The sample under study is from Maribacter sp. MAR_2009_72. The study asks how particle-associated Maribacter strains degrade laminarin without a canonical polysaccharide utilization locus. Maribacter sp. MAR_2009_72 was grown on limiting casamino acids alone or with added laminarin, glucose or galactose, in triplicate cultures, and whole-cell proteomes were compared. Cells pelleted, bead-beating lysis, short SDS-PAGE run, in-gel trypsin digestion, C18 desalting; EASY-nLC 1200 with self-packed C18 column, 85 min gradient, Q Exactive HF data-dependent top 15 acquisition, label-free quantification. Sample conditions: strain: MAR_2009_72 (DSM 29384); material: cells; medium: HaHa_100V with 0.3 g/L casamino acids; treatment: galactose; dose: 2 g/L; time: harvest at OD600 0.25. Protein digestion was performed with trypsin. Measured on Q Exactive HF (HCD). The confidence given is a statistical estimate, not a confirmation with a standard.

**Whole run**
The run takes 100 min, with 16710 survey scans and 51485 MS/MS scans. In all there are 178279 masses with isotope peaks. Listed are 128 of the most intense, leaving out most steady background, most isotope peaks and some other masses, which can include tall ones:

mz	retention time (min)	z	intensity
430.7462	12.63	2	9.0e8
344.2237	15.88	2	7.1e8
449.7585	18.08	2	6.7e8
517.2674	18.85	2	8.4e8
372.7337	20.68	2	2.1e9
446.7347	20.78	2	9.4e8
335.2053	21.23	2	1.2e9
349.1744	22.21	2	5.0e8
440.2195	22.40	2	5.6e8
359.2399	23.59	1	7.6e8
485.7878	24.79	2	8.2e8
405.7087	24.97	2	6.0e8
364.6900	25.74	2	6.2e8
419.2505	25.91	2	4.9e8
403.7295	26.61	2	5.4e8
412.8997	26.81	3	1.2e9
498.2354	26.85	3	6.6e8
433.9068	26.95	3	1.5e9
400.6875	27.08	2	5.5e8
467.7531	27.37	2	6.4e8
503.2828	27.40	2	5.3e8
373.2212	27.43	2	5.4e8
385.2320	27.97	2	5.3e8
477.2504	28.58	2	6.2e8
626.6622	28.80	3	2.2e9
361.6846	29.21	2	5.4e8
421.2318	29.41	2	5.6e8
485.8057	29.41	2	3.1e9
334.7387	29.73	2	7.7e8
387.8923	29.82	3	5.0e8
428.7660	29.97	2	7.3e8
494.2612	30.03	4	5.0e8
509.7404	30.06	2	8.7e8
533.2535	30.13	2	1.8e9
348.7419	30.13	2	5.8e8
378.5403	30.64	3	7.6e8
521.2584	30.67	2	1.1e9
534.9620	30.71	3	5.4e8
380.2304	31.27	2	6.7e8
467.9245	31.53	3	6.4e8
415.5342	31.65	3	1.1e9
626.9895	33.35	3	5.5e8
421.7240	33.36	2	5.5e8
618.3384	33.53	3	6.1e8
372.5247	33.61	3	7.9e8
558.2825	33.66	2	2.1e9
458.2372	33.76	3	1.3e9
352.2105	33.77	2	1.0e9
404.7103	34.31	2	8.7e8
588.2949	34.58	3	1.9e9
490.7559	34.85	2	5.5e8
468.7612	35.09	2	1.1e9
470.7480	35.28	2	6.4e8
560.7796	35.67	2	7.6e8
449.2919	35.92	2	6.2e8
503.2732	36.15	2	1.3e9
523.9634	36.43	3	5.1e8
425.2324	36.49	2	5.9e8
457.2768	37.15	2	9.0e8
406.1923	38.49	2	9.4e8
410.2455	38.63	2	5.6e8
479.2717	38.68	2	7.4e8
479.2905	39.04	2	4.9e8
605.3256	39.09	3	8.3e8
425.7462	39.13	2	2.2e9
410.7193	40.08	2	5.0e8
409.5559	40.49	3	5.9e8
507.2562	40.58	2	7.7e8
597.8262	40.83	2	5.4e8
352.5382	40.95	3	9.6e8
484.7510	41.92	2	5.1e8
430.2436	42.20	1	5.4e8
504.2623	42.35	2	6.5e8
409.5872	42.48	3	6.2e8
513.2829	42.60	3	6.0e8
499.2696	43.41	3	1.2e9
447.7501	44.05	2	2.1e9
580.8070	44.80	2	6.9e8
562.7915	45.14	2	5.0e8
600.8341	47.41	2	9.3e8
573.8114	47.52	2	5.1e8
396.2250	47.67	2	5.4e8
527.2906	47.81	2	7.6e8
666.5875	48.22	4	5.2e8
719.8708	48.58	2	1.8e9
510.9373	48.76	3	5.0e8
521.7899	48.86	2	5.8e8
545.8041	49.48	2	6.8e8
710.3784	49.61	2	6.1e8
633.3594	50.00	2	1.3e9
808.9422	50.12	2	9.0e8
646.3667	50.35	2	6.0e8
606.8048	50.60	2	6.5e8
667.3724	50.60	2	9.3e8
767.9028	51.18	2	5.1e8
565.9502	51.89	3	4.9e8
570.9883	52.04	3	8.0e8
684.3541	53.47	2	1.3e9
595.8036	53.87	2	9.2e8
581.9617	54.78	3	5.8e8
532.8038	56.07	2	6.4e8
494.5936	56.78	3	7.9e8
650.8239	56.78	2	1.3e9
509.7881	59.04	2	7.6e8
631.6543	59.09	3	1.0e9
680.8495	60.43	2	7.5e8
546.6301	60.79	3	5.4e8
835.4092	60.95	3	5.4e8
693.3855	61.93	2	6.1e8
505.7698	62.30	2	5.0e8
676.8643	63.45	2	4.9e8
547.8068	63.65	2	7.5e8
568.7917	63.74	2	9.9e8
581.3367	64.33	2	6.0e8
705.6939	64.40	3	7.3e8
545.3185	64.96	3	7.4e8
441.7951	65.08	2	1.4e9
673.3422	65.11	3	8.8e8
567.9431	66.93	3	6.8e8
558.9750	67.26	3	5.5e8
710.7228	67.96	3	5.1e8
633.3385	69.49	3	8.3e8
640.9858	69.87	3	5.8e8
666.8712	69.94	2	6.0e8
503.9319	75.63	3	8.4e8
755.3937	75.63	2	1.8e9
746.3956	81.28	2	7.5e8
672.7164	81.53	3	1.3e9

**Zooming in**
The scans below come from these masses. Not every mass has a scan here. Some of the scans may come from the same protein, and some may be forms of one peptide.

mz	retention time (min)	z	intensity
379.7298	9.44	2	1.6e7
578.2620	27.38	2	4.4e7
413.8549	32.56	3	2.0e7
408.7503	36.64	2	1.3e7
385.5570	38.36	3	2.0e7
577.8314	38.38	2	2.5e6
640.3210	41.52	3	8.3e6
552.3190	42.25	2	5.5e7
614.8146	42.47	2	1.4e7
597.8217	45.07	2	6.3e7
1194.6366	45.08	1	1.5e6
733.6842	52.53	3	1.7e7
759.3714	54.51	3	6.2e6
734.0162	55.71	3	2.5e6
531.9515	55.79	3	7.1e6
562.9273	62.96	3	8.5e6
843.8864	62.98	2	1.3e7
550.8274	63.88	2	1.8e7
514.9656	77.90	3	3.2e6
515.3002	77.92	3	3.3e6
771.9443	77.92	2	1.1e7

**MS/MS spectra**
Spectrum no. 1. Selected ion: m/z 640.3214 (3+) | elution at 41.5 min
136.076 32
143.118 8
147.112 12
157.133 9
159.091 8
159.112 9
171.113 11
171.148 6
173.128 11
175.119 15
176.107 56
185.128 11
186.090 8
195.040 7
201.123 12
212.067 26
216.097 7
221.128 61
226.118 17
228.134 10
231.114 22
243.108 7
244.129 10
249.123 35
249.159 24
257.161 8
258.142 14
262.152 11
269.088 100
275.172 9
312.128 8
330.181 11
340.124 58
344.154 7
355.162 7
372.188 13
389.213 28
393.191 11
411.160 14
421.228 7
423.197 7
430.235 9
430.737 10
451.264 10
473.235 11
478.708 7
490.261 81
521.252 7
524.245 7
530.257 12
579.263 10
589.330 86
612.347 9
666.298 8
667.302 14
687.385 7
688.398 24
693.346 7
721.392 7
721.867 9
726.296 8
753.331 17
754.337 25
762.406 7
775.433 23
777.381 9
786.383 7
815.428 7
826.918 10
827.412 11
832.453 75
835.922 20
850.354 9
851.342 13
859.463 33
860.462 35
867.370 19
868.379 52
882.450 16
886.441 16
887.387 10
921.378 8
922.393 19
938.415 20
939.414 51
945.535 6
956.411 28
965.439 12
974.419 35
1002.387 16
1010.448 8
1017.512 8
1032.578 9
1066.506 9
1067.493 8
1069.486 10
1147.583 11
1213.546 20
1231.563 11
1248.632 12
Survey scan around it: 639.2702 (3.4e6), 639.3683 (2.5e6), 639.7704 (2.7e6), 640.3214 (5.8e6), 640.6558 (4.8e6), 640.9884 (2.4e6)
Matched peaks:
- int. IG-CO, 143.118
- y1, 147.112
- int. IG, 171.113
- int. TV-CO, 173.128
- int. TV, 201.123
- int. TN, 216.097
- a2, 221.128
- int. GSV-H2O, 226.118
- b2-H2O, 231.114
- int. NQ, 243.108
- int. GSV, 244.129
- b2, 249.123
- y2-H2O, 257.161
- y2-NH3, 258.142
- y2, 275.172
- b3-H2O, 330.181
- int. TNQ, 344.154
- y3-NH3, 372.188
- y3, 389.213
- int. GHTD, 411.160
- int. VEGH, 423.197
- y4-NH3, 473.235
- b9-H2O²⁺, 478.708
- y4, 490.261
- y5, 589.330
- y6, 688.398
- y13²⁺, 693.346
- y14²⁺, 721.867
- y7, 775.433
- y15-H2O²⁺, 777.381
- y15²⁺, 786.383
- y8-NH3, 815.428
- y16-H2O²⁺, 826.918
- y16-NH3²⁺, 827.412
- y8, 832.453
- y16²⁺, 835.922
- y17²⁺, 886.441
- b8, 887.387
- y9, 945.535
- b9-H2O, 956.411
- b9, 974.419
- y10, 1032.578
- b10-H2O, 1069.486
- y11, 1147.583
- b12-H2O, 1213.546
- b12, 1231.563
- y12, 1248.632
Potential peptides:
* FTVEGHTDSIGSVVTNQK (confident)

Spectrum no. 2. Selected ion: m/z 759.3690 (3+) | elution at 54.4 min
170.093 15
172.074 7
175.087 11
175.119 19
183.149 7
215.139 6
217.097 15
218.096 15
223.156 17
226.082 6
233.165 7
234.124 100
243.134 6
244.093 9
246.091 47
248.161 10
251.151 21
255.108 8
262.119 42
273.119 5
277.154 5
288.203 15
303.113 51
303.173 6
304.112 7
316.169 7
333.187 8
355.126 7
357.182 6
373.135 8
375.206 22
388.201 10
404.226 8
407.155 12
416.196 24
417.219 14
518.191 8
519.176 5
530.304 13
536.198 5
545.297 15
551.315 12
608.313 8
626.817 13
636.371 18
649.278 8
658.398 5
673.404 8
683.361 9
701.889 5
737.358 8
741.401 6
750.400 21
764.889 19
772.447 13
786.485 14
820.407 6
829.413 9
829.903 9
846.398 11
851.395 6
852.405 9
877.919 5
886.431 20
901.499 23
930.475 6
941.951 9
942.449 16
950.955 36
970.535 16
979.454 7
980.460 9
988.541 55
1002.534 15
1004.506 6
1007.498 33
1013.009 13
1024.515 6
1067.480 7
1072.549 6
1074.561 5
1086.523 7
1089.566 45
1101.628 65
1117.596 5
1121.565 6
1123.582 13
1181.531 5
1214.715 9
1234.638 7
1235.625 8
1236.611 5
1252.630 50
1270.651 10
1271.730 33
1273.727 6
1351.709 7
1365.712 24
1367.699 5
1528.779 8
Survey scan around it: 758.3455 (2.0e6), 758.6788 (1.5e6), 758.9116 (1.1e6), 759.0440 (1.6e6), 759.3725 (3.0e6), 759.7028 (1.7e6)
Matched peaks:
- y1, 175.119
- int. IE-CO, 215.139
- int. EN-H2O, 226.082
- a2, 234.124
- int. IE, 243.134
- int. EN, 244.093
- b2, 262.119
- int. YL, 277.154
- int. ENE-H2O, 355.126
- int. ENE, 373.135
- b3, 375.206
- int. NEY, 407.155
- y3, 417.219
- y4, 530.304
- int. ENEY, 536.198
- y10²⁺, 626.817
- y5, 658.398
- y11²⁺, 683.361
- y12²⁺, 764.889
- y6, 772.447
- y13-H2O²⁺, 820.407
- y13²⁺, 829.413
- y14-NH3²⁺, 877.919
- y14²⁺, 886.431
- y15-H2O²⁺, 941.951
- y15-NH3²⁺, 942.449
- y15²⁺, 950.955
- y8, 1002.534
- y16²⁺, 1007.498
- y9-NH3, 1072.549
- y9, 1089.566
- y10, 1252.630
- y11, 1365.712
- y12, 1528.779
Potential peptides:
* NFIENEYLYSTENKLNQR at M+1 (confident)

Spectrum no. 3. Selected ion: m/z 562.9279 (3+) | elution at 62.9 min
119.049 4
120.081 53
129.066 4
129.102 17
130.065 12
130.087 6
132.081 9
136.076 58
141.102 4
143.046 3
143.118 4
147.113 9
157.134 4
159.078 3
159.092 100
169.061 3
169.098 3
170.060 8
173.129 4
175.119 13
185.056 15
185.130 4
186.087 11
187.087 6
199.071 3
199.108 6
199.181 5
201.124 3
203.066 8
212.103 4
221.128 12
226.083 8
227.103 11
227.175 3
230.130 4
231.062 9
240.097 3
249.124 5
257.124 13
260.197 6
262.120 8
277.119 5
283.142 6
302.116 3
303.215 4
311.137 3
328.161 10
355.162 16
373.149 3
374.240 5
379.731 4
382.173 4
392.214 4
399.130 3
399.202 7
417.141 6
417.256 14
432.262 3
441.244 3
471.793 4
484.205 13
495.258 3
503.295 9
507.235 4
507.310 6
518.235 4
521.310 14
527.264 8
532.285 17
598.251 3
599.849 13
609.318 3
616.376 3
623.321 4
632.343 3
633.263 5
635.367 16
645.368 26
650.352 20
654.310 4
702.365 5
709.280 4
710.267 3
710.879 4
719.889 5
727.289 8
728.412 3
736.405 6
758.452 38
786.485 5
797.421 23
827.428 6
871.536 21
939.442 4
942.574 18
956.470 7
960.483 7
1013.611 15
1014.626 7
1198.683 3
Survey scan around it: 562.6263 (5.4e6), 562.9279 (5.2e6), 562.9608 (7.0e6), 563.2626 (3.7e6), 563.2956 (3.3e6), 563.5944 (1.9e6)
Matched peaks:
- imm. F, 120.081
- y1-H2O, 129.102
- y1-NH3, 130.087
- imm. Y, 136.076
- y1, 147.113
- b2-H2O, 226.083
- y2, 260.197
- int. PEQ, 355.162
- y3, 374.240
- int. PEQE, 484.205
- y4-H2O, 503.295
- y4, 521.310
- b5, 598.251
- y5-H2O, 632.343
- y5, 650.352
- b6-H2O, 709.280
- b6-NH3, 710.267
- b6, 727.289
- y6, 797.421
- y7, 960.483
Potential peptides:
* ENPEQEYFEFNLK (confident)

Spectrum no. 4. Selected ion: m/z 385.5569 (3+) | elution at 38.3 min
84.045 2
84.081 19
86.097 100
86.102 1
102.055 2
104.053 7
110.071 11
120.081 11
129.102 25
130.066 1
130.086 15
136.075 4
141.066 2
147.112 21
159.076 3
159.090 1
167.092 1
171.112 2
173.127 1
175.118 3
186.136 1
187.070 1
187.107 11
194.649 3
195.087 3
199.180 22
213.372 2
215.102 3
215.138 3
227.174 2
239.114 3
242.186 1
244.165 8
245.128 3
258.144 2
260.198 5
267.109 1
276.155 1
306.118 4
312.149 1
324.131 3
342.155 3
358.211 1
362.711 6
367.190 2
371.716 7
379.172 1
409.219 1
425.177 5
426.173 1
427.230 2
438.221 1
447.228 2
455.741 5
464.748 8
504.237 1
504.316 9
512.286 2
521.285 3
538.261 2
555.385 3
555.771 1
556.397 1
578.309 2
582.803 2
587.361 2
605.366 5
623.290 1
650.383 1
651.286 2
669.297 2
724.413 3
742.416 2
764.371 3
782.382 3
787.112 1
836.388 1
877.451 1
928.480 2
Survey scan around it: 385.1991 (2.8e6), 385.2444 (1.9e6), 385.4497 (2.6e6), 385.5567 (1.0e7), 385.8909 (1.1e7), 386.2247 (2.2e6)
Matched peaks:
- imm. E-H2O, 84.045
- imm. K-NH3, 84.081
- imm. L/I, 86.097
- imm. E, 102.055
- imm. H, 110.071
- imm. F, 120.081
- y1-H2O, 129.102
- y1-NH3, 130.086
- y1, 147.112
- int. GE-CO, 159.076
- int. IG, 171.112
- int. GE, 187.070
- a2, 199.180
- b2, 227.174
- int. HT, 239.114
- y2-H2O, 242.186
- int. PF, 245.128
- y2, 260.198
- int. EH, 267.109
- int. GEH-H2O, 306.118
- int. GEH, 324.131
- int. PFI, 358.211
- y6-H2O²⁺, 362.711
- y6²⁺, 371.716
- int. GEHT, 425.177
- y7-H2O²⁺, 427.230
- y8-H2O²⁺, 455.741
- y8²⁺, 464.748
- y4, 504.316
- y9-H2O²⁺, 512.286
- y9²⁺, 521.285
- y5-H2O, 587.361
- y5, 605.366
- y6-H2O, 724.413
- y6, 742.416
- b8-H2O, 877.451
- y8, 928.480
Potential peptides:
* LIGEHTPFIK (confident)

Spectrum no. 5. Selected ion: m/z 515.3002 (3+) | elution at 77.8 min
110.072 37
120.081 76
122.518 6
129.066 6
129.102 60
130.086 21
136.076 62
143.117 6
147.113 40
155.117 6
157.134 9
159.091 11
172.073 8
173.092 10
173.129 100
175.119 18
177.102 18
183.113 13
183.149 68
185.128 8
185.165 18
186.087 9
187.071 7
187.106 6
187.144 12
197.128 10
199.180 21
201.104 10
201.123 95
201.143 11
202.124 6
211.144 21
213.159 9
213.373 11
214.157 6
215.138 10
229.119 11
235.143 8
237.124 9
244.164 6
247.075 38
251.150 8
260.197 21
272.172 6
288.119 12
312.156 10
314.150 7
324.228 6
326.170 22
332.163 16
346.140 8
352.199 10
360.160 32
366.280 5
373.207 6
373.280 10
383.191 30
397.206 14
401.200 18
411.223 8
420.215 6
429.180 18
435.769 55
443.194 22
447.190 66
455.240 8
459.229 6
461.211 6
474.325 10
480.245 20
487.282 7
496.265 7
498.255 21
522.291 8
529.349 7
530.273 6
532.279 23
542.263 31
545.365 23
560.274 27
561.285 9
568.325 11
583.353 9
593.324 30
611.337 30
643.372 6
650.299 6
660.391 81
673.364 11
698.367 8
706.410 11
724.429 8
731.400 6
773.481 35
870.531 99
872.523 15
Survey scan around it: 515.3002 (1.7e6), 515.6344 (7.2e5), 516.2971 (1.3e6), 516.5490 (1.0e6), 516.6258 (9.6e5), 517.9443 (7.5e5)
Matched peaks:
- y1-H2O, 129.102
- y1-NH3, 130.086
- y1, 147.113
- int. AT, 173.092
- a2, 173.129
- b2-H2O, 183.113
- int. IP-CO, 183.149
- int. DA, 187.071
- y3²⁺, 187.144
- int. TL-H2O, 197.128
- b2, 201.123
- int. IP, 211.144
- int. TL, 215.138
- int. DI, 229.119
- int. MD, 247.075
- y2, 260.197
- int. DAT, 288.119
- b3-H2O, 314.150
- int. IIP, 324.228
- int. PID, 326.170
- b3, 332.163
- int. VMD, 346.140
- int. MDI, 360.160
- y3, 373.280
- int. PIDA, 397.206
- int. IDAT, 401.200
- b4-H2O, 429.180
- y8²⁺, 435.769
- b4, 447.190
- int. VMDI, 459.229
- y4, 474.325
- int. PIDAT, 498.255
- a5, 532.279
- b5-H2O, 542.263
- y5, 545.365
- b5, 560.274
- int. PIDATL, 611.337
- y6-NH3, 643.372
- y6, 660.391
- b6, 673.364
- y7, 773.481
- y8, 870.531
Potential peptides:
* TVMDIIPIDATLIK at M+1 (confident)

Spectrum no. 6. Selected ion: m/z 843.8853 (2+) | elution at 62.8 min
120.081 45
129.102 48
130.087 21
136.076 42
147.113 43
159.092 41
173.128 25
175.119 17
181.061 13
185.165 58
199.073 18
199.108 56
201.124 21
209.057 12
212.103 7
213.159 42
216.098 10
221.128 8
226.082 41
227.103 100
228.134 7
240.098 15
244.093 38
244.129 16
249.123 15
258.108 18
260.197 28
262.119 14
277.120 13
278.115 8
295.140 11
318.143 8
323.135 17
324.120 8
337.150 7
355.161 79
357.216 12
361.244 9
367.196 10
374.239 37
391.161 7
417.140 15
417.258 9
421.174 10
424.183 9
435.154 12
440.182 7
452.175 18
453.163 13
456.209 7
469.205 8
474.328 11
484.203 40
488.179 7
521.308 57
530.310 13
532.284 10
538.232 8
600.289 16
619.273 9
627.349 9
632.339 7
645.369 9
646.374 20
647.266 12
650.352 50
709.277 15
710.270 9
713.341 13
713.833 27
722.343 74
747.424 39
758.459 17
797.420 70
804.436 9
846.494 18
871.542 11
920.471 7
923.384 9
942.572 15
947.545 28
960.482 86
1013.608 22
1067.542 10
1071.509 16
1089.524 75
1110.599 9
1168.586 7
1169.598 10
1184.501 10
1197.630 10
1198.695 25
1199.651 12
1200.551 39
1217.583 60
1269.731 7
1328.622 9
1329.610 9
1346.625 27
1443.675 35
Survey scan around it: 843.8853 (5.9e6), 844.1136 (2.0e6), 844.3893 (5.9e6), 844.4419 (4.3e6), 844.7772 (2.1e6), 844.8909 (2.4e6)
The same neutral mass as scan 3, in a different charge state and at about the same time. Recurring here: that scan's y1, y2, y3, y4, y5, y6 and y7.
Matched peaks:
- imm. F, 120.081
- y1-H2O, 129.102
- y1-NH3, 130.087
- imm. Y, 136.076
- y1, 147.113
- int. PE-CO, 199.108
- int. NP, 212.103
- a2, 216.098
- b2-H2O, 226.082
- int. PE, 227.103
- int. NL, 228.134
- int. EQ-H2O, 240.098
- b2, 244.093
- int. FE-CO, 249.123
- int. EQ, 258.108
- y2, 260.197
- int. FN, 262.119
- int. FE, 277.120
- b3-H2O, 323.135
- b3-NH3, 324.120
- int. PEQ-H2O, 337.150
- int. PEQ, 355.161
- y3-NH3, 357.216
- y3, 374.239
- int. EFN, 391.161
- int. QEY, 421.174
- int. FEF, 424.183
- int. EYF, 440.182
- b4-H2O, 452.175
- b4-NH3, 453.163
- int. NPEQ, 469.205
- int. PEQE, 484.203
- y4, 521.308
- int. FEFN, 538.232
- y9-H2O²⁺, 600.289
- y5-H2O, 632.339
- int. PEQEY, 647.266
- y5, 650.352
- b6-H2O, 709.277
- y11-H2O²⁺, 713.341
- y11-NH3²⁺, 713.833
- y11²⁺, 722.343
- y6, 797.420
- y7, 960.482
- y8-H2O, 1071.509
- y8, 1089.524
- y9-NH3, 1200.551
- y9, 1217.583
- y10-H2O, 1328.622
- y10-NH3, 1329.610
- y10, 1346.625
- y11, 1443.675
Potential peptides:
* ENPEQEYFEFNLK (confident)
Further peaks fit a co-eluting peptide: LVFTSVKPMNDTSYTVTGDLTIK, 3+, precursor 844.11. Ions: b2 213.159, y3 361.244, y4 474.328, y6 646.374, y7 747.424, y8 846.494, y9 947.545, y10 1110.599, y11 1197.630

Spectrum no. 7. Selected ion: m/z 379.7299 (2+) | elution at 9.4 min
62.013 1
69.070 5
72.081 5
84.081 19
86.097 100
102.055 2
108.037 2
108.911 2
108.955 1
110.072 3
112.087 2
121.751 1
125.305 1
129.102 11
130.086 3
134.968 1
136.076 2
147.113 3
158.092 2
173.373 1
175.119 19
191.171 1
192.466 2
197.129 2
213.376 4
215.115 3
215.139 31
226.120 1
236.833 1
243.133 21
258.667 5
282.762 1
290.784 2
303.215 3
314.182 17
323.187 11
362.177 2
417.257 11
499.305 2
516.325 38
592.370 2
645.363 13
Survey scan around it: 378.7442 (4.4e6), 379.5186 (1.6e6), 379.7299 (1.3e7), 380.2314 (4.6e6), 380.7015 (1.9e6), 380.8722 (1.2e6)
Matched peaks: none made
Potential peptides: unidentified

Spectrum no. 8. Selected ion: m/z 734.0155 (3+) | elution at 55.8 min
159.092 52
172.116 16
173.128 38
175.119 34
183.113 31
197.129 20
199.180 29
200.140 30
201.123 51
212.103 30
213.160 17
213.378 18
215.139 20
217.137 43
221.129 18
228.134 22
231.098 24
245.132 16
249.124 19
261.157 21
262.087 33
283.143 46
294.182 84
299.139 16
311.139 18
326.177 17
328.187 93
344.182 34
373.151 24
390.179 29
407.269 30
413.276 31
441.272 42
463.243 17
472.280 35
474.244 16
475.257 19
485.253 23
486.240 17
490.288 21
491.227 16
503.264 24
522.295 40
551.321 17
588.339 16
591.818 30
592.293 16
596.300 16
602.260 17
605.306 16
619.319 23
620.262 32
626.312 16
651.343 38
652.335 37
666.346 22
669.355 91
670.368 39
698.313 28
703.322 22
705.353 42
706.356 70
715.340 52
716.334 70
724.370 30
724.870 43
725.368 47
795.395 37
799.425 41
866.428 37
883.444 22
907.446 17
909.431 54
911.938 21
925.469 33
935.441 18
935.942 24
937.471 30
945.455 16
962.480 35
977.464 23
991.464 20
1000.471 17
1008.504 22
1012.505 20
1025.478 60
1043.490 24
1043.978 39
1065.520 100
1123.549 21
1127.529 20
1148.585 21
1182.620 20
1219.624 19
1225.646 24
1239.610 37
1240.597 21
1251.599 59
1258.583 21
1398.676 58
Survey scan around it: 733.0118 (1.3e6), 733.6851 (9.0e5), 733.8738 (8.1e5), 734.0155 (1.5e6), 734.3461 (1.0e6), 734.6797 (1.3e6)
Matched peaks:
- imm. W, 159.092
- a2, 173.128
- b2-H2O, 183.113
- b2, 201.123
- y2, 294.182
- y4, 551.321
- y10²⁺, 626.312
- y5, 666.346
- y6, 795.395
- y7, 909.431
- y17²⁺, 935.441
- y17²⁺+i, 935.942
- y8-NH3, 991.464
- y8, 1008.504
- y19²⁺, 1043.490
- y9, 1065.520
- y10, 1251.599
- y11, 1398.676
Potential peptides:
* ISEGGNSGVFWGVNEDEKFK at M+1 (likely)
* ISEGGN(+0.98)SGVFWGVNEDEKFK (unlikely)
The extra dalton could be deamidation or an isotope peak.

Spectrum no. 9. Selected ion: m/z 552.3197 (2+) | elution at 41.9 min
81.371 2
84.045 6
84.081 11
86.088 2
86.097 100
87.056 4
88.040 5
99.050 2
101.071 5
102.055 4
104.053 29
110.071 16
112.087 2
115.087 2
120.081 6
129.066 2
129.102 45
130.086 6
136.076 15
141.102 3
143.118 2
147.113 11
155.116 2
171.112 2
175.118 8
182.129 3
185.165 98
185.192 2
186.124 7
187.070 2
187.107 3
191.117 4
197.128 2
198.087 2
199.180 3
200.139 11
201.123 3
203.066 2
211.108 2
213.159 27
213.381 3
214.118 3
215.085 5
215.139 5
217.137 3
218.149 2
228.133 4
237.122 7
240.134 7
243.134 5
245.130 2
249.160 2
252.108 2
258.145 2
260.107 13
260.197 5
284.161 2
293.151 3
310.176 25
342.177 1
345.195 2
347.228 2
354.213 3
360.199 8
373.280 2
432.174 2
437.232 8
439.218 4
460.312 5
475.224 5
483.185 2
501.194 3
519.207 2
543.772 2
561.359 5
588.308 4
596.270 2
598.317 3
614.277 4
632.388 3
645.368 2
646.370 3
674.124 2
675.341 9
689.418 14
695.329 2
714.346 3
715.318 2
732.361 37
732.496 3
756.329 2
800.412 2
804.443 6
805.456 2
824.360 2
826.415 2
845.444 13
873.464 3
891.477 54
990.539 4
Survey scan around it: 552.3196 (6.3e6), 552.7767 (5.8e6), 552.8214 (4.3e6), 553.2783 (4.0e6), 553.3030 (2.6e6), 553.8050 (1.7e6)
Matched peaks:
- imm. K-NH3, 84.081
- imm. L/I, 86.097
- int. GA-CO, 101.071
- int. GA, 129.066
- y1-H2O, 129.102
- y1-NH3, 130.086
- y1, 147.113
- a2, 185.165
- int. VS, 187.107
- int. SI, 201.123
- int. SN(+0.98), 203.066
- b2, 213.159
- y2, 260.197
- y3, 373.280
- y9-H2O²⁺, 437.232
- y4, 460.312
- y5, 561.359
- y7, 689.418
- y8, 804.443
- y9-H2O, 873.464
- y9, 891.477
- y10, 990.539
Potential peptides:
* LVSN(+0.98)GATSILK (confident)

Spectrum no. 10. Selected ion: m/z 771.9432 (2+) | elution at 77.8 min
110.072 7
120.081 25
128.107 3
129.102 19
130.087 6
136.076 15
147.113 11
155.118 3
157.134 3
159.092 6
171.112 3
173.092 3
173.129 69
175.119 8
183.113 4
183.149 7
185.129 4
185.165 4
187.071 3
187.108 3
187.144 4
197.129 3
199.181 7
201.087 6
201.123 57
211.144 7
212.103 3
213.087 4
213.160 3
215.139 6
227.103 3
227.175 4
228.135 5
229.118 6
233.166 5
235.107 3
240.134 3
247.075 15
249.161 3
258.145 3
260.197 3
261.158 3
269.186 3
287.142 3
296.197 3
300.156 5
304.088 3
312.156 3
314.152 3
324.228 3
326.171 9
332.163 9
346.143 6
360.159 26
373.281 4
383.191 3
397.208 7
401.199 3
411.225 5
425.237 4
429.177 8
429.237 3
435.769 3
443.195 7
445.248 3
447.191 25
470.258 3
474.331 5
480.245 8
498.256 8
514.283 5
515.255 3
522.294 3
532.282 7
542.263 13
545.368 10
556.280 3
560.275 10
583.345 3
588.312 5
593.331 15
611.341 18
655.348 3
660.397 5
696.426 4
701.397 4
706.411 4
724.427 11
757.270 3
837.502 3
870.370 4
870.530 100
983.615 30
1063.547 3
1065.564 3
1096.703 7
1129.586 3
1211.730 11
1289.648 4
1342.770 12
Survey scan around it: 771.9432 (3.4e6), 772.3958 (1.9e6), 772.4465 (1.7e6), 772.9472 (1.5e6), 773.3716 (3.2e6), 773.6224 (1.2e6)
Matched peaks:
- y1-H2O, 129.102
- y1-NH3, 130.087
- y1, 147.113
- int. AT, 173.092
- a2, 173.129
- b2-H2O, 183.113
- int. IP-CO, 183.149
- int. DA, 187.071
- int. TL-CO, 187.144
- int. TL-H2O, 197.129
- int. II-CO, 199.181
- b2, 201.123
- int. IP, 211.144
- int. TL, 215.139
- int. II, 227.175
- int. DI, 229.118
- int. MD, 247.075
- y2, 260.197
- int. IDA, 300.156
- b3-H2O, 314.152
- int. IIP, 324.228
- int. PID, 326.171
- b3, 332.163
- int. VMD, 346.143
- int. MDI, 360.159
- y3, 373.281
- int. PIDA, 397.208
- b4-H2O, 429.177
- y8²⁺, 435.769
- b4, 447.191
- y4, 474.331
- int. PIDAT, 498.256
- a5, 532.282
- b5-H2O, 542.263
- y5, 545.368
- b5, 560.275
- int. PIDATL, 611.341
- b6-H2O, 655.348
- y6, 660.397
- y8, 870.530
- y9, 983.615
- y10, 1096.703
- y11, 1211.730
- y12, 1342.770
Potential peptides:
* TVMDIIPIDATLIK (confident)

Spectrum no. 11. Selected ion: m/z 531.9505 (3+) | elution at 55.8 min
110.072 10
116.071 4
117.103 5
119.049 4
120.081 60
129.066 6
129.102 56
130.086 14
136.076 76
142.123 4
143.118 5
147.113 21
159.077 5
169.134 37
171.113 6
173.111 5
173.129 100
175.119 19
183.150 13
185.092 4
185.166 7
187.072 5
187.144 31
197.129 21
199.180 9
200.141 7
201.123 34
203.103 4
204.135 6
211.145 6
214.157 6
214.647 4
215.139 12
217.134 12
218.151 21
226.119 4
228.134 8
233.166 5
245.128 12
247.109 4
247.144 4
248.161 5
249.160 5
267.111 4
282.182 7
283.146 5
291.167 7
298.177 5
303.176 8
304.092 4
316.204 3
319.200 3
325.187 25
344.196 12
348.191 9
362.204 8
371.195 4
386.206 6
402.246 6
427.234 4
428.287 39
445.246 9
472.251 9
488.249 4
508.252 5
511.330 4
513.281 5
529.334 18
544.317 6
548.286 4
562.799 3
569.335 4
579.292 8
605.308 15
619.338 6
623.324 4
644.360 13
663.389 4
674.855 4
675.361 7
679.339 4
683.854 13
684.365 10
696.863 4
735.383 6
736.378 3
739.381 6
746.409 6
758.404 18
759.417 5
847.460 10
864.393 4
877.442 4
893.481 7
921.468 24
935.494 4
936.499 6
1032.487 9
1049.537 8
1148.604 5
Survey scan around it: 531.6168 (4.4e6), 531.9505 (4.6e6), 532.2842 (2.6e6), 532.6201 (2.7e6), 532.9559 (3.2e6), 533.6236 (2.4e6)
Matched peaks:
- imm. F, 120.081
- y1-H2O, 129.102
- y1-NH3, 130.086
- imm. Y, 136.076
- y1, 147.113
- int. PV-CO, 169.134
- a2, 173.129
- int. PI-CO, 183.150
- int. PV, 197.129
- y2-H2O, 200.141
- b2, 201.123
- int. PI, 211.145
- y4²⁺, 214.647
- int. FP-CO, 217.134
- y2, 218.151
- int. VQ, 228.134
- int. FP, 245.128
- int. PIA, 282.182
- int. PVQ, 325.187
- int. FPV, 344.196
- b3, 348.191
- y7-NH3²⁺, 371.195
- b4-H2O, 427.234
- y4, 428.287
- b4, 445.246
- int. PVQY, 488.249
- y5-H2O, 511.330
- y5, 529.334
- b5, 544.317
- y11²⁺, 623.324
- y6, 644.360
- y12²⁺, 696.863
- y7, 758.404
- y8, 921.468
- y9, 1049.537
- y10, 1148.604
Potential peptides:
* SIFPVQYNN(+0.98)TPIAK at M+1 (probable)

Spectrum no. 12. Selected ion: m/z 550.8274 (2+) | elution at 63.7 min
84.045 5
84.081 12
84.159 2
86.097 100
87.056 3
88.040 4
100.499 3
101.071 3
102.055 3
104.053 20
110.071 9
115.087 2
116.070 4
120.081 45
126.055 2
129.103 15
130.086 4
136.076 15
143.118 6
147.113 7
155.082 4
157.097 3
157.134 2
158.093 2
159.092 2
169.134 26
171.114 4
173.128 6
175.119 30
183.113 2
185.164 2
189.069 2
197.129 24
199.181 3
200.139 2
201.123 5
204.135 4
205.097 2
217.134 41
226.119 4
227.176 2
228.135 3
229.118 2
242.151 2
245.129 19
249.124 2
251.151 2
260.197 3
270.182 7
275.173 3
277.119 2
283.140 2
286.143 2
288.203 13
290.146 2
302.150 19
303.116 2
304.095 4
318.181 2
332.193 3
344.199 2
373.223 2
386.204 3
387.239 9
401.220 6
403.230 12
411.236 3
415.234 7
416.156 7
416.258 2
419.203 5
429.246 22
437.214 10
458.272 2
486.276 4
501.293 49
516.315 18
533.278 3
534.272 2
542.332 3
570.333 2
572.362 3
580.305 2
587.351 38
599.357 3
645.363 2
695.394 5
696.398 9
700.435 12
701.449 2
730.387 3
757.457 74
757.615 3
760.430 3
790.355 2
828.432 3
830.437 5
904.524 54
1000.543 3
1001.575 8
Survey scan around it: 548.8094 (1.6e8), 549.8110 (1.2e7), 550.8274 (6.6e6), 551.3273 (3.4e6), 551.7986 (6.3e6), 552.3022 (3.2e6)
Matched peaks:
- imm. L/I, 86.097
- imm. D, 88.040
- imm. F, 120.081
- int. GL-CO, 143.118
- y1-NH3, 158.093
- a2, 169.134
- int. GL, 171.114
- y1, 175.119
- b2, 197.129
- int. II-CO, 199.181
- int. ID-CO, 201.123
- int. FG, 205.097
- int. PF-CO, 217.134
- int. II, 227.176
- int. ID, 229.118
- int. GLA, 242.151
- int. PF, 245.129
- y2, 290.146
- int. PFG, 302.150
- int. FGL, 318.181
- b3, 344.199
- a4, 373.223
- y3-NH3, 386.204
- b4, 401.220
- y3, 403.230
- int. PFGL, 415.234
- y9²⁺, 501.293
- y4, 516.315
- y5, 587.351
- int. PFGLAI, 599.357
- y6, 700.435
- y7, 757.457
- y8, 904.524
- y9, 1001.575
Potential peptides:
* VPFGLAIIDR (confident)

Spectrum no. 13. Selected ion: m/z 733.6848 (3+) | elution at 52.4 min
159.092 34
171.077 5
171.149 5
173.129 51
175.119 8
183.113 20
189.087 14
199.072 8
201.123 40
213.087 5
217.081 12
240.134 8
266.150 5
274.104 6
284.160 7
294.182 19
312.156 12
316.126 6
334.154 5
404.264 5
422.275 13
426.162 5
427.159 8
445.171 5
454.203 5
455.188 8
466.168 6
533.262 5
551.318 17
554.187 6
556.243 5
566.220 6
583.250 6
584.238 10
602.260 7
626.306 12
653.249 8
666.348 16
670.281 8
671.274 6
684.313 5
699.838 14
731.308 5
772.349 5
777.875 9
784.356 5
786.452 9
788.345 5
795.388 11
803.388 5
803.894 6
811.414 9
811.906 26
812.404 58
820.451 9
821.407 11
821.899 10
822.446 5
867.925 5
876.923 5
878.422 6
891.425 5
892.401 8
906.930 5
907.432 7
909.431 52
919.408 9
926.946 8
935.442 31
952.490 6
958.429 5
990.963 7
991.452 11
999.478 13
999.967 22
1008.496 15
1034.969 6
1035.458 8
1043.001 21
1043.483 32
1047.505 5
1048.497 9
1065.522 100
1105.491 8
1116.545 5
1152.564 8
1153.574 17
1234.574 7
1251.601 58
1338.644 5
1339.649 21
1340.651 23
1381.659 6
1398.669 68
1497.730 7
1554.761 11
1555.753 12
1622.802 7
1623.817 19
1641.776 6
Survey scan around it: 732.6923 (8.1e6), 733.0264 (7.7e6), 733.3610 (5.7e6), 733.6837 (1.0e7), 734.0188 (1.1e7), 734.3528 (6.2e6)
Matched peaks:
- imm. W, 159.092
- a2, 173.129
- b2-H2O, 183.113
- int. SE-CO, 189.087
- int. SE-H2O, 199.072
- b2, 201.123
- int. SE, 217.081
- int. SEG, 274.104
- y2, 294.182
- b3-H2O, 312.156
- int. GGNS, 316.126
- int. FW, 334.154
- y3-H2O, 404.264
- y3, 422.275
- y9²⁺, 533.262
- y4, 551.318
- y10²⁺, 626.306
- y5, 666.348
- y11²⁺, 699.838
- y13²⁺, 777.875
- b9-NH3, 784.356
- y6, 795.388
- y14-H2O²⁺, 812.404
- y14²⁺, 821.407
- y15²⁺, 878.422
- y7-H2O, 891.425
- y7-NH3, 892.401
- y16²⁺, 906.930
- y16²⁺+i, 907.432
- y7, 909.431
- y17²⁺, 935.442
- y18-H2O²⁺, 990.963
- y18-NH3²⁺, 991.452
- y18²⁺, 999.967
- y8, 1008.496
- y19-NH3²⁺, 1034.969
- y19²⁺, 1043.483
- y9-H2O, 1047.505
- y9-NH3, 1048.497
- y9, 1065.522
- y10-NH3, 1234.574
- y10, 1251.601
- y11-NH3, 1381.659
- y11, 1398.669
- y12, 1497.730
- y13, 1554.761
- y13+i, 1555.753
- y14, 1641.776
Potential peptides:
* ISEGGNSGVFWGVNEDEKFK (confident)

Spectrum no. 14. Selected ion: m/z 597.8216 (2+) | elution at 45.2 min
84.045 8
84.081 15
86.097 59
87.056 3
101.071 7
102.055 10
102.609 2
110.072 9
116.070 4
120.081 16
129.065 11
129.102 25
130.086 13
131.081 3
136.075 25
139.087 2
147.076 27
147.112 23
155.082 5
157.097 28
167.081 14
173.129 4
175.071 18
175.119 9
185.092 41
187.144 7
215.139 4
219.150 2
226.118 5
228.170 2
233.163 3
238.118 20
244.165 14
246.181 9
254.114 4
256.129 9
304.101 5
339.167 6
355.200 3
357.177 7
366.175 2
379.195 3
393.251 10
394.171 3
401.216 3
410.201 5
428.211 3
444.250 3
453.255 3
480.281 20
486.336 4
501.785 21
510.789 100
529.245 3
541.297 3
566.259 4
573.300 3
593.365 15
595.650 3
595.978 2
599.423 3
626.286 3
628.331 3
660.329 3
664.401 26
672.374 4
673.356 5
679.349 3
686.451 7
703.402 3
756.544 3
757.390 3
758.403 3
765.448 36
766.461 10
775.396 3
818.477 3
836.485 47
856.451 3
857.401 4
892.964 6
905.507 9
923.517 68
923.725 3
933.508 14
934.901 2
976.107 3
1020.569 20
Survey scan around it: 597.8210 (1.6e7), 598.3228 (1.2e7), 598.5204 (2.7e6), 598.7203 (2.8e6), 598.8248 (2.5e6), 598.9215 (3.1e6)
Matched peaks:
- imm. K-NH3, 84.081
- imm. L/I, 86.097
- imm. F, 120.081
- y1-H2O, 129.102
- y1-NH3, 130.086
- a2, 147.076
- y1, 147.112
- int. SP-CO, 157.097
- int. SP-H2O, 167.081
- b2, 175.071
- int. SP, 185.092
- y2-H2O, 228.170
- int. PSA-H2O, 238.118
- y2, 246.181
- b3-H2O, 254.114
- int. PSA, 256.129
- int. PSAT, 357.177
- y3, 393.251
- int. PSATA, 428.211
- y9-H2O²⁺, 453.255
- y4, 480.281
- y10-H2O²⁺, 501.785
- y10²⁺, 510.789
- int. PSATAL, 541.297
- y5, 593.365
- y6, 664.401
- y7, 765.448
- y8-H2O, 818.477
- y8, 836.485
- y9-H2O, 905.507
- y9, 923.517
- y10, 1020.569
Potential peptides:
* SSPSATALSFVK (confident)

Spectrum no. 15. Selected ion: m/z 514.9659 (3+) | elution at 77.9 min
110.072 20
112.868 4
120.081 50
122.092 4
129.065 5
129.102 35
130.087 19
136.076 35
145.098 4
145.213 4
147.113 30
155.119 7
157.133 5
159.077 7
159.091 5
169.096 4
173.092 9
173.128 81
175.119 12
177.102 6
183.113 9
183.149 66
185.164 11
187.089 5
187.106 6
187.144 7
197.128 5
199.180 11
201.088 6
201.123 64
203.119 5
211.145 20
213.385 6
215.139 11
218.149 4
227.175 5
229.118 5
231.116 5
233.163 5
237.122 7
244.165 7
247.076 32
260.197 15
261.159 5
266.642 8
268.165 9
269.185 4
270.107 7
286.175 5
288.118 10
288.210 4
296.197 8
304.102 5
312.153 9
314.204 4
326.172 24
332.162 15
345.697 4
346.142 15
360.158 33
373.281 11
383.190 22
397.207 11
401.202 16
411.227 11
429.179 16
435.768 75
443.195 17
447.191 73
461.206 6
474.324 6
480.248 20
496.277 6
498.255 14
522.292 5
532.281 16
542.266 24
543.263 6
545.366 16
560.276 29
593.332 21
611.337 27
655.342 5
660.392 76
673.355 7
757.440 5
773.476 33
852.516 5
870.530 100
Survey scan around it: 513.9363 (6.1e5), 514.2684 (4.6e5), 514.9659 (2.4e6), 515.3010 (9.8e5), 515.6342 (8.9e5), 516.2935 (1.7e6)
Same neutral mass as scan 10, at another charge and at about the same time. The peaks in common include that scan's y1, y2, y3, y4, y5, y6, y8 and y8²⁺.
Matched peaks:
- y1-H2O, 129.102
- y1-NH3, 130.087
- int. AT-CO, 145.098
- y1, 147.113
- int. AT, 173.092
- a2, 173.128
- b2-H2O, 183.113
- int. IP-CO, 183.149
- y3²⁺, 187.144
- int. TL-H2O, 197.128
- int. II-CO, 199.180
- b2, 201.123
- int. VM-CO, 203.119
- int. IP, 211.145
- int. TL, 215.139
- int. II, 227.175
- int. DI, 229.118
- int. VM, 231.116
- int. MD, 247.076
- y2, 260.197
- int. ATL-H2O, 268.165
- int. DAT-H2O, 270.107
- int. ATL, 286.175
- int. DAT, 288.118
- int. PID, 326.172
- b3, 332.162
- int. VMD, 346.142
- int. MDI, 360.158
- y3, 373.281
- int. PIDA, 397.207
- int. IDAT, 401.202
- b4-H2O, 429.179
- y8²⁺, 435.768
- b4, 447.191
- y4, 474.324
- int. PIDAT, 498.255
- a5, 532.281
- b5-H2O, 542.266
- y5, 545.366
- b5, 560.276
- int. PIDATL, 611.337
- b6-H2O, 655.342
- y6, 660.392
- b6, 673.355
- y7, 773.476
- y8-H2O, 852.516
- y8, 870.530
Potential peptides:
* TVMDIIPIDATLIK (confident)

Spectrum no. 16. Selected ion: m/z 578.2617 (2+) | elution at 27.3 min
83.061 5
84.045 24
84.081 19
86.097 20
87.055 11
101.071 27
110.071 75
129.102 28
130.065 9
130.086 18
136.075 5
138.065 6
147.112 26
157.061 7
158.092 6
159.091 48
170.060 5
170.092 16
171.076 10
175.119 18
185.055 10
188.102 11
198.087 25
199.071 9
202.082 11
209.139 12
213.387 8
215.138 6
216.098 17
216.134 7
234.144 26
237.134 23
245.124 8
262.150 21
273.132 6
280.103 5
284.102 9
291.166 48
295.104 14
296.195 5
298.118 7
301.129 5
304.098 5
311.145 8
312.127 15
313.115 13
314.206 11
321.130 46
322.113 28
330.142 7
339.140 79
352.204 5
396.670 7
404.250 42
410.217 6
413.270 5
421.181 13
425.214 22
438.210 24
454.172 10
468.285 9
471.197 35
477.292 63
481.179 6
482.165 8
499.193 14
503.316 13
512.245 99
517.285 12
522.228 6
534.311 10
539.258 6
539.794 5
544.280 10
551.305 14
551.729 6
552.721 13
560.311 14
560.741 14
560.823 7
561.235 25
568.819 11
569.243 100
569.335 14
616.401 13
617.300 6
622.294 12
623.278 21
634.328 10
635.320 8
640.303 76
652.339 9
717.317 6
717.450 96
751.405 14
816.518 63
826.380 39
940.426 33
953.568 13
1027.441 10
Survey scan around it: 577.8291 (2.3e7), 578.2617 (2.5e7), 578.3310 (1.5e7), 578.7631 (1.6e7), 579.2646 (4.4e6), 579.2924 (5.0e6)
Matched peaks:
- imm. Q-NH3, 84.045
- imm. N, 87.055
- a1, 101.071
- imm. Y, 136.075
- y1-NH3, 158.092
- imm. W, 159.091
- y1, 175.119
- a2, 188.102
- b2-H2O, 198.087
- b2-NH3, 199.071
- b2, 216.098
- y2-NH3, 245.124
- y2, 262.150
- b3-H2O, 312.127
- b3-NH3, 313.115
- b3, 330.142
- y3, 425.214
- b4-NH3, 499.193
- y4, 512.245
- y5-H2O, 622.294
- y5-NH3, 623.278
- y5, 640.303
- y6, 826.380
- y7, 940.426
Potential peptides:
* QSNWQSYSR (confident)
Further peaks fit a co-eluting peptide: SNHVTLVLGSK, 2+, precursor 577.83. Ions: y1 147.112, b2 202.082, y2 234.144, y3 291.166, b3 339.140, y4 404.250, b4 438.210, y5 503.316, b5 539.258, y6 616.401, b6 652.339, y7 717.450, b7 751.405, y8 816.518

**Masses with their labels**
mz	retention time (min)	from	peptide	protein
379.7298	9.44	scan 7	no label	-
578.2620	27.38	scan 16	QSNWQSYSR	-
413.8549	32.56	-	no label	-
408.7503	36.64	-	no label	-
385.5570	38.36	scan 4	LIGEHTPFIK	Predicted pyrophosphatase or phosphodiesterase, AlkP superfamily (A0ABY0U432)
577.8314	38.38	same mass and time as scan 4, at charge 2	LIGEHTPFIK	Predicted pyrophosphatase or phosphodiesterase, AlkP superfamily (A0ABY0U432)
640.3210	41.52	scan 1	FTVEGHTDSIGSVVTNQK	-
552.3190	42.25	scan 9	LVSN(+0.98)GATSILK	-
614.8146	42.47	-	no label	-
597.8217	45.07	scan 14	SSPSATALSFVK	-
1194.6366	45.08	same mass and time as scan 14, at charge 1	SSPSATALSFVK	-
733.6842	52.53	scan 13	ISEGGNSGVFWGVNEDEKFK	-
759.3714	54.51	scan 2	NFIENEYLYSTENKLNQR at M+1	-
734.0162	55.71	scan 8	ISEGGNSGVFWGVNEDEKFK at M+1 (uncertain)	-
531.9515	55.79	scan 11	SIFPVQYNN(+0.98)TPIAK at M+1	-
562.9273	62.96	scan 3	ENPEQEYFEFNLK	-
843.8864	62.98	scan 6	ENPEQEYFEFNLK	-
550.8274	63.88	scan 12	VPFGLAIIDR	-
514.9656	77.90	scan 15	TVMDIIPIDATLIK	Predicted pyrophosphatase or phosphodiesterase, AlkP superfamily (A0ABY0U432)
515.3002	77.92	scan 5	TVMDIIPIDATLIK at M+1	Predicted pyrophosphatase or phosphodiesterase, AlkP superfamily (A0ABY0U432)
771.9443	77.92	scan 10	TVMDIIPIDATLIK	Predicted pyrophosphatase or phosphodiesterase, AlkP superfamily (A0ABY0U432)

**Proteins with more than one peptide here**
- Scans 4, 5, 10 and 15: 2 peptides of Predicted pyrophosphatase or phosphodiesterase, AlkP superfamily (SAMN05192545_0653, A0ABY0U432, Maribacter dokdonensis). These scans cover residues 16-25 and 400-413 of its 457 residues.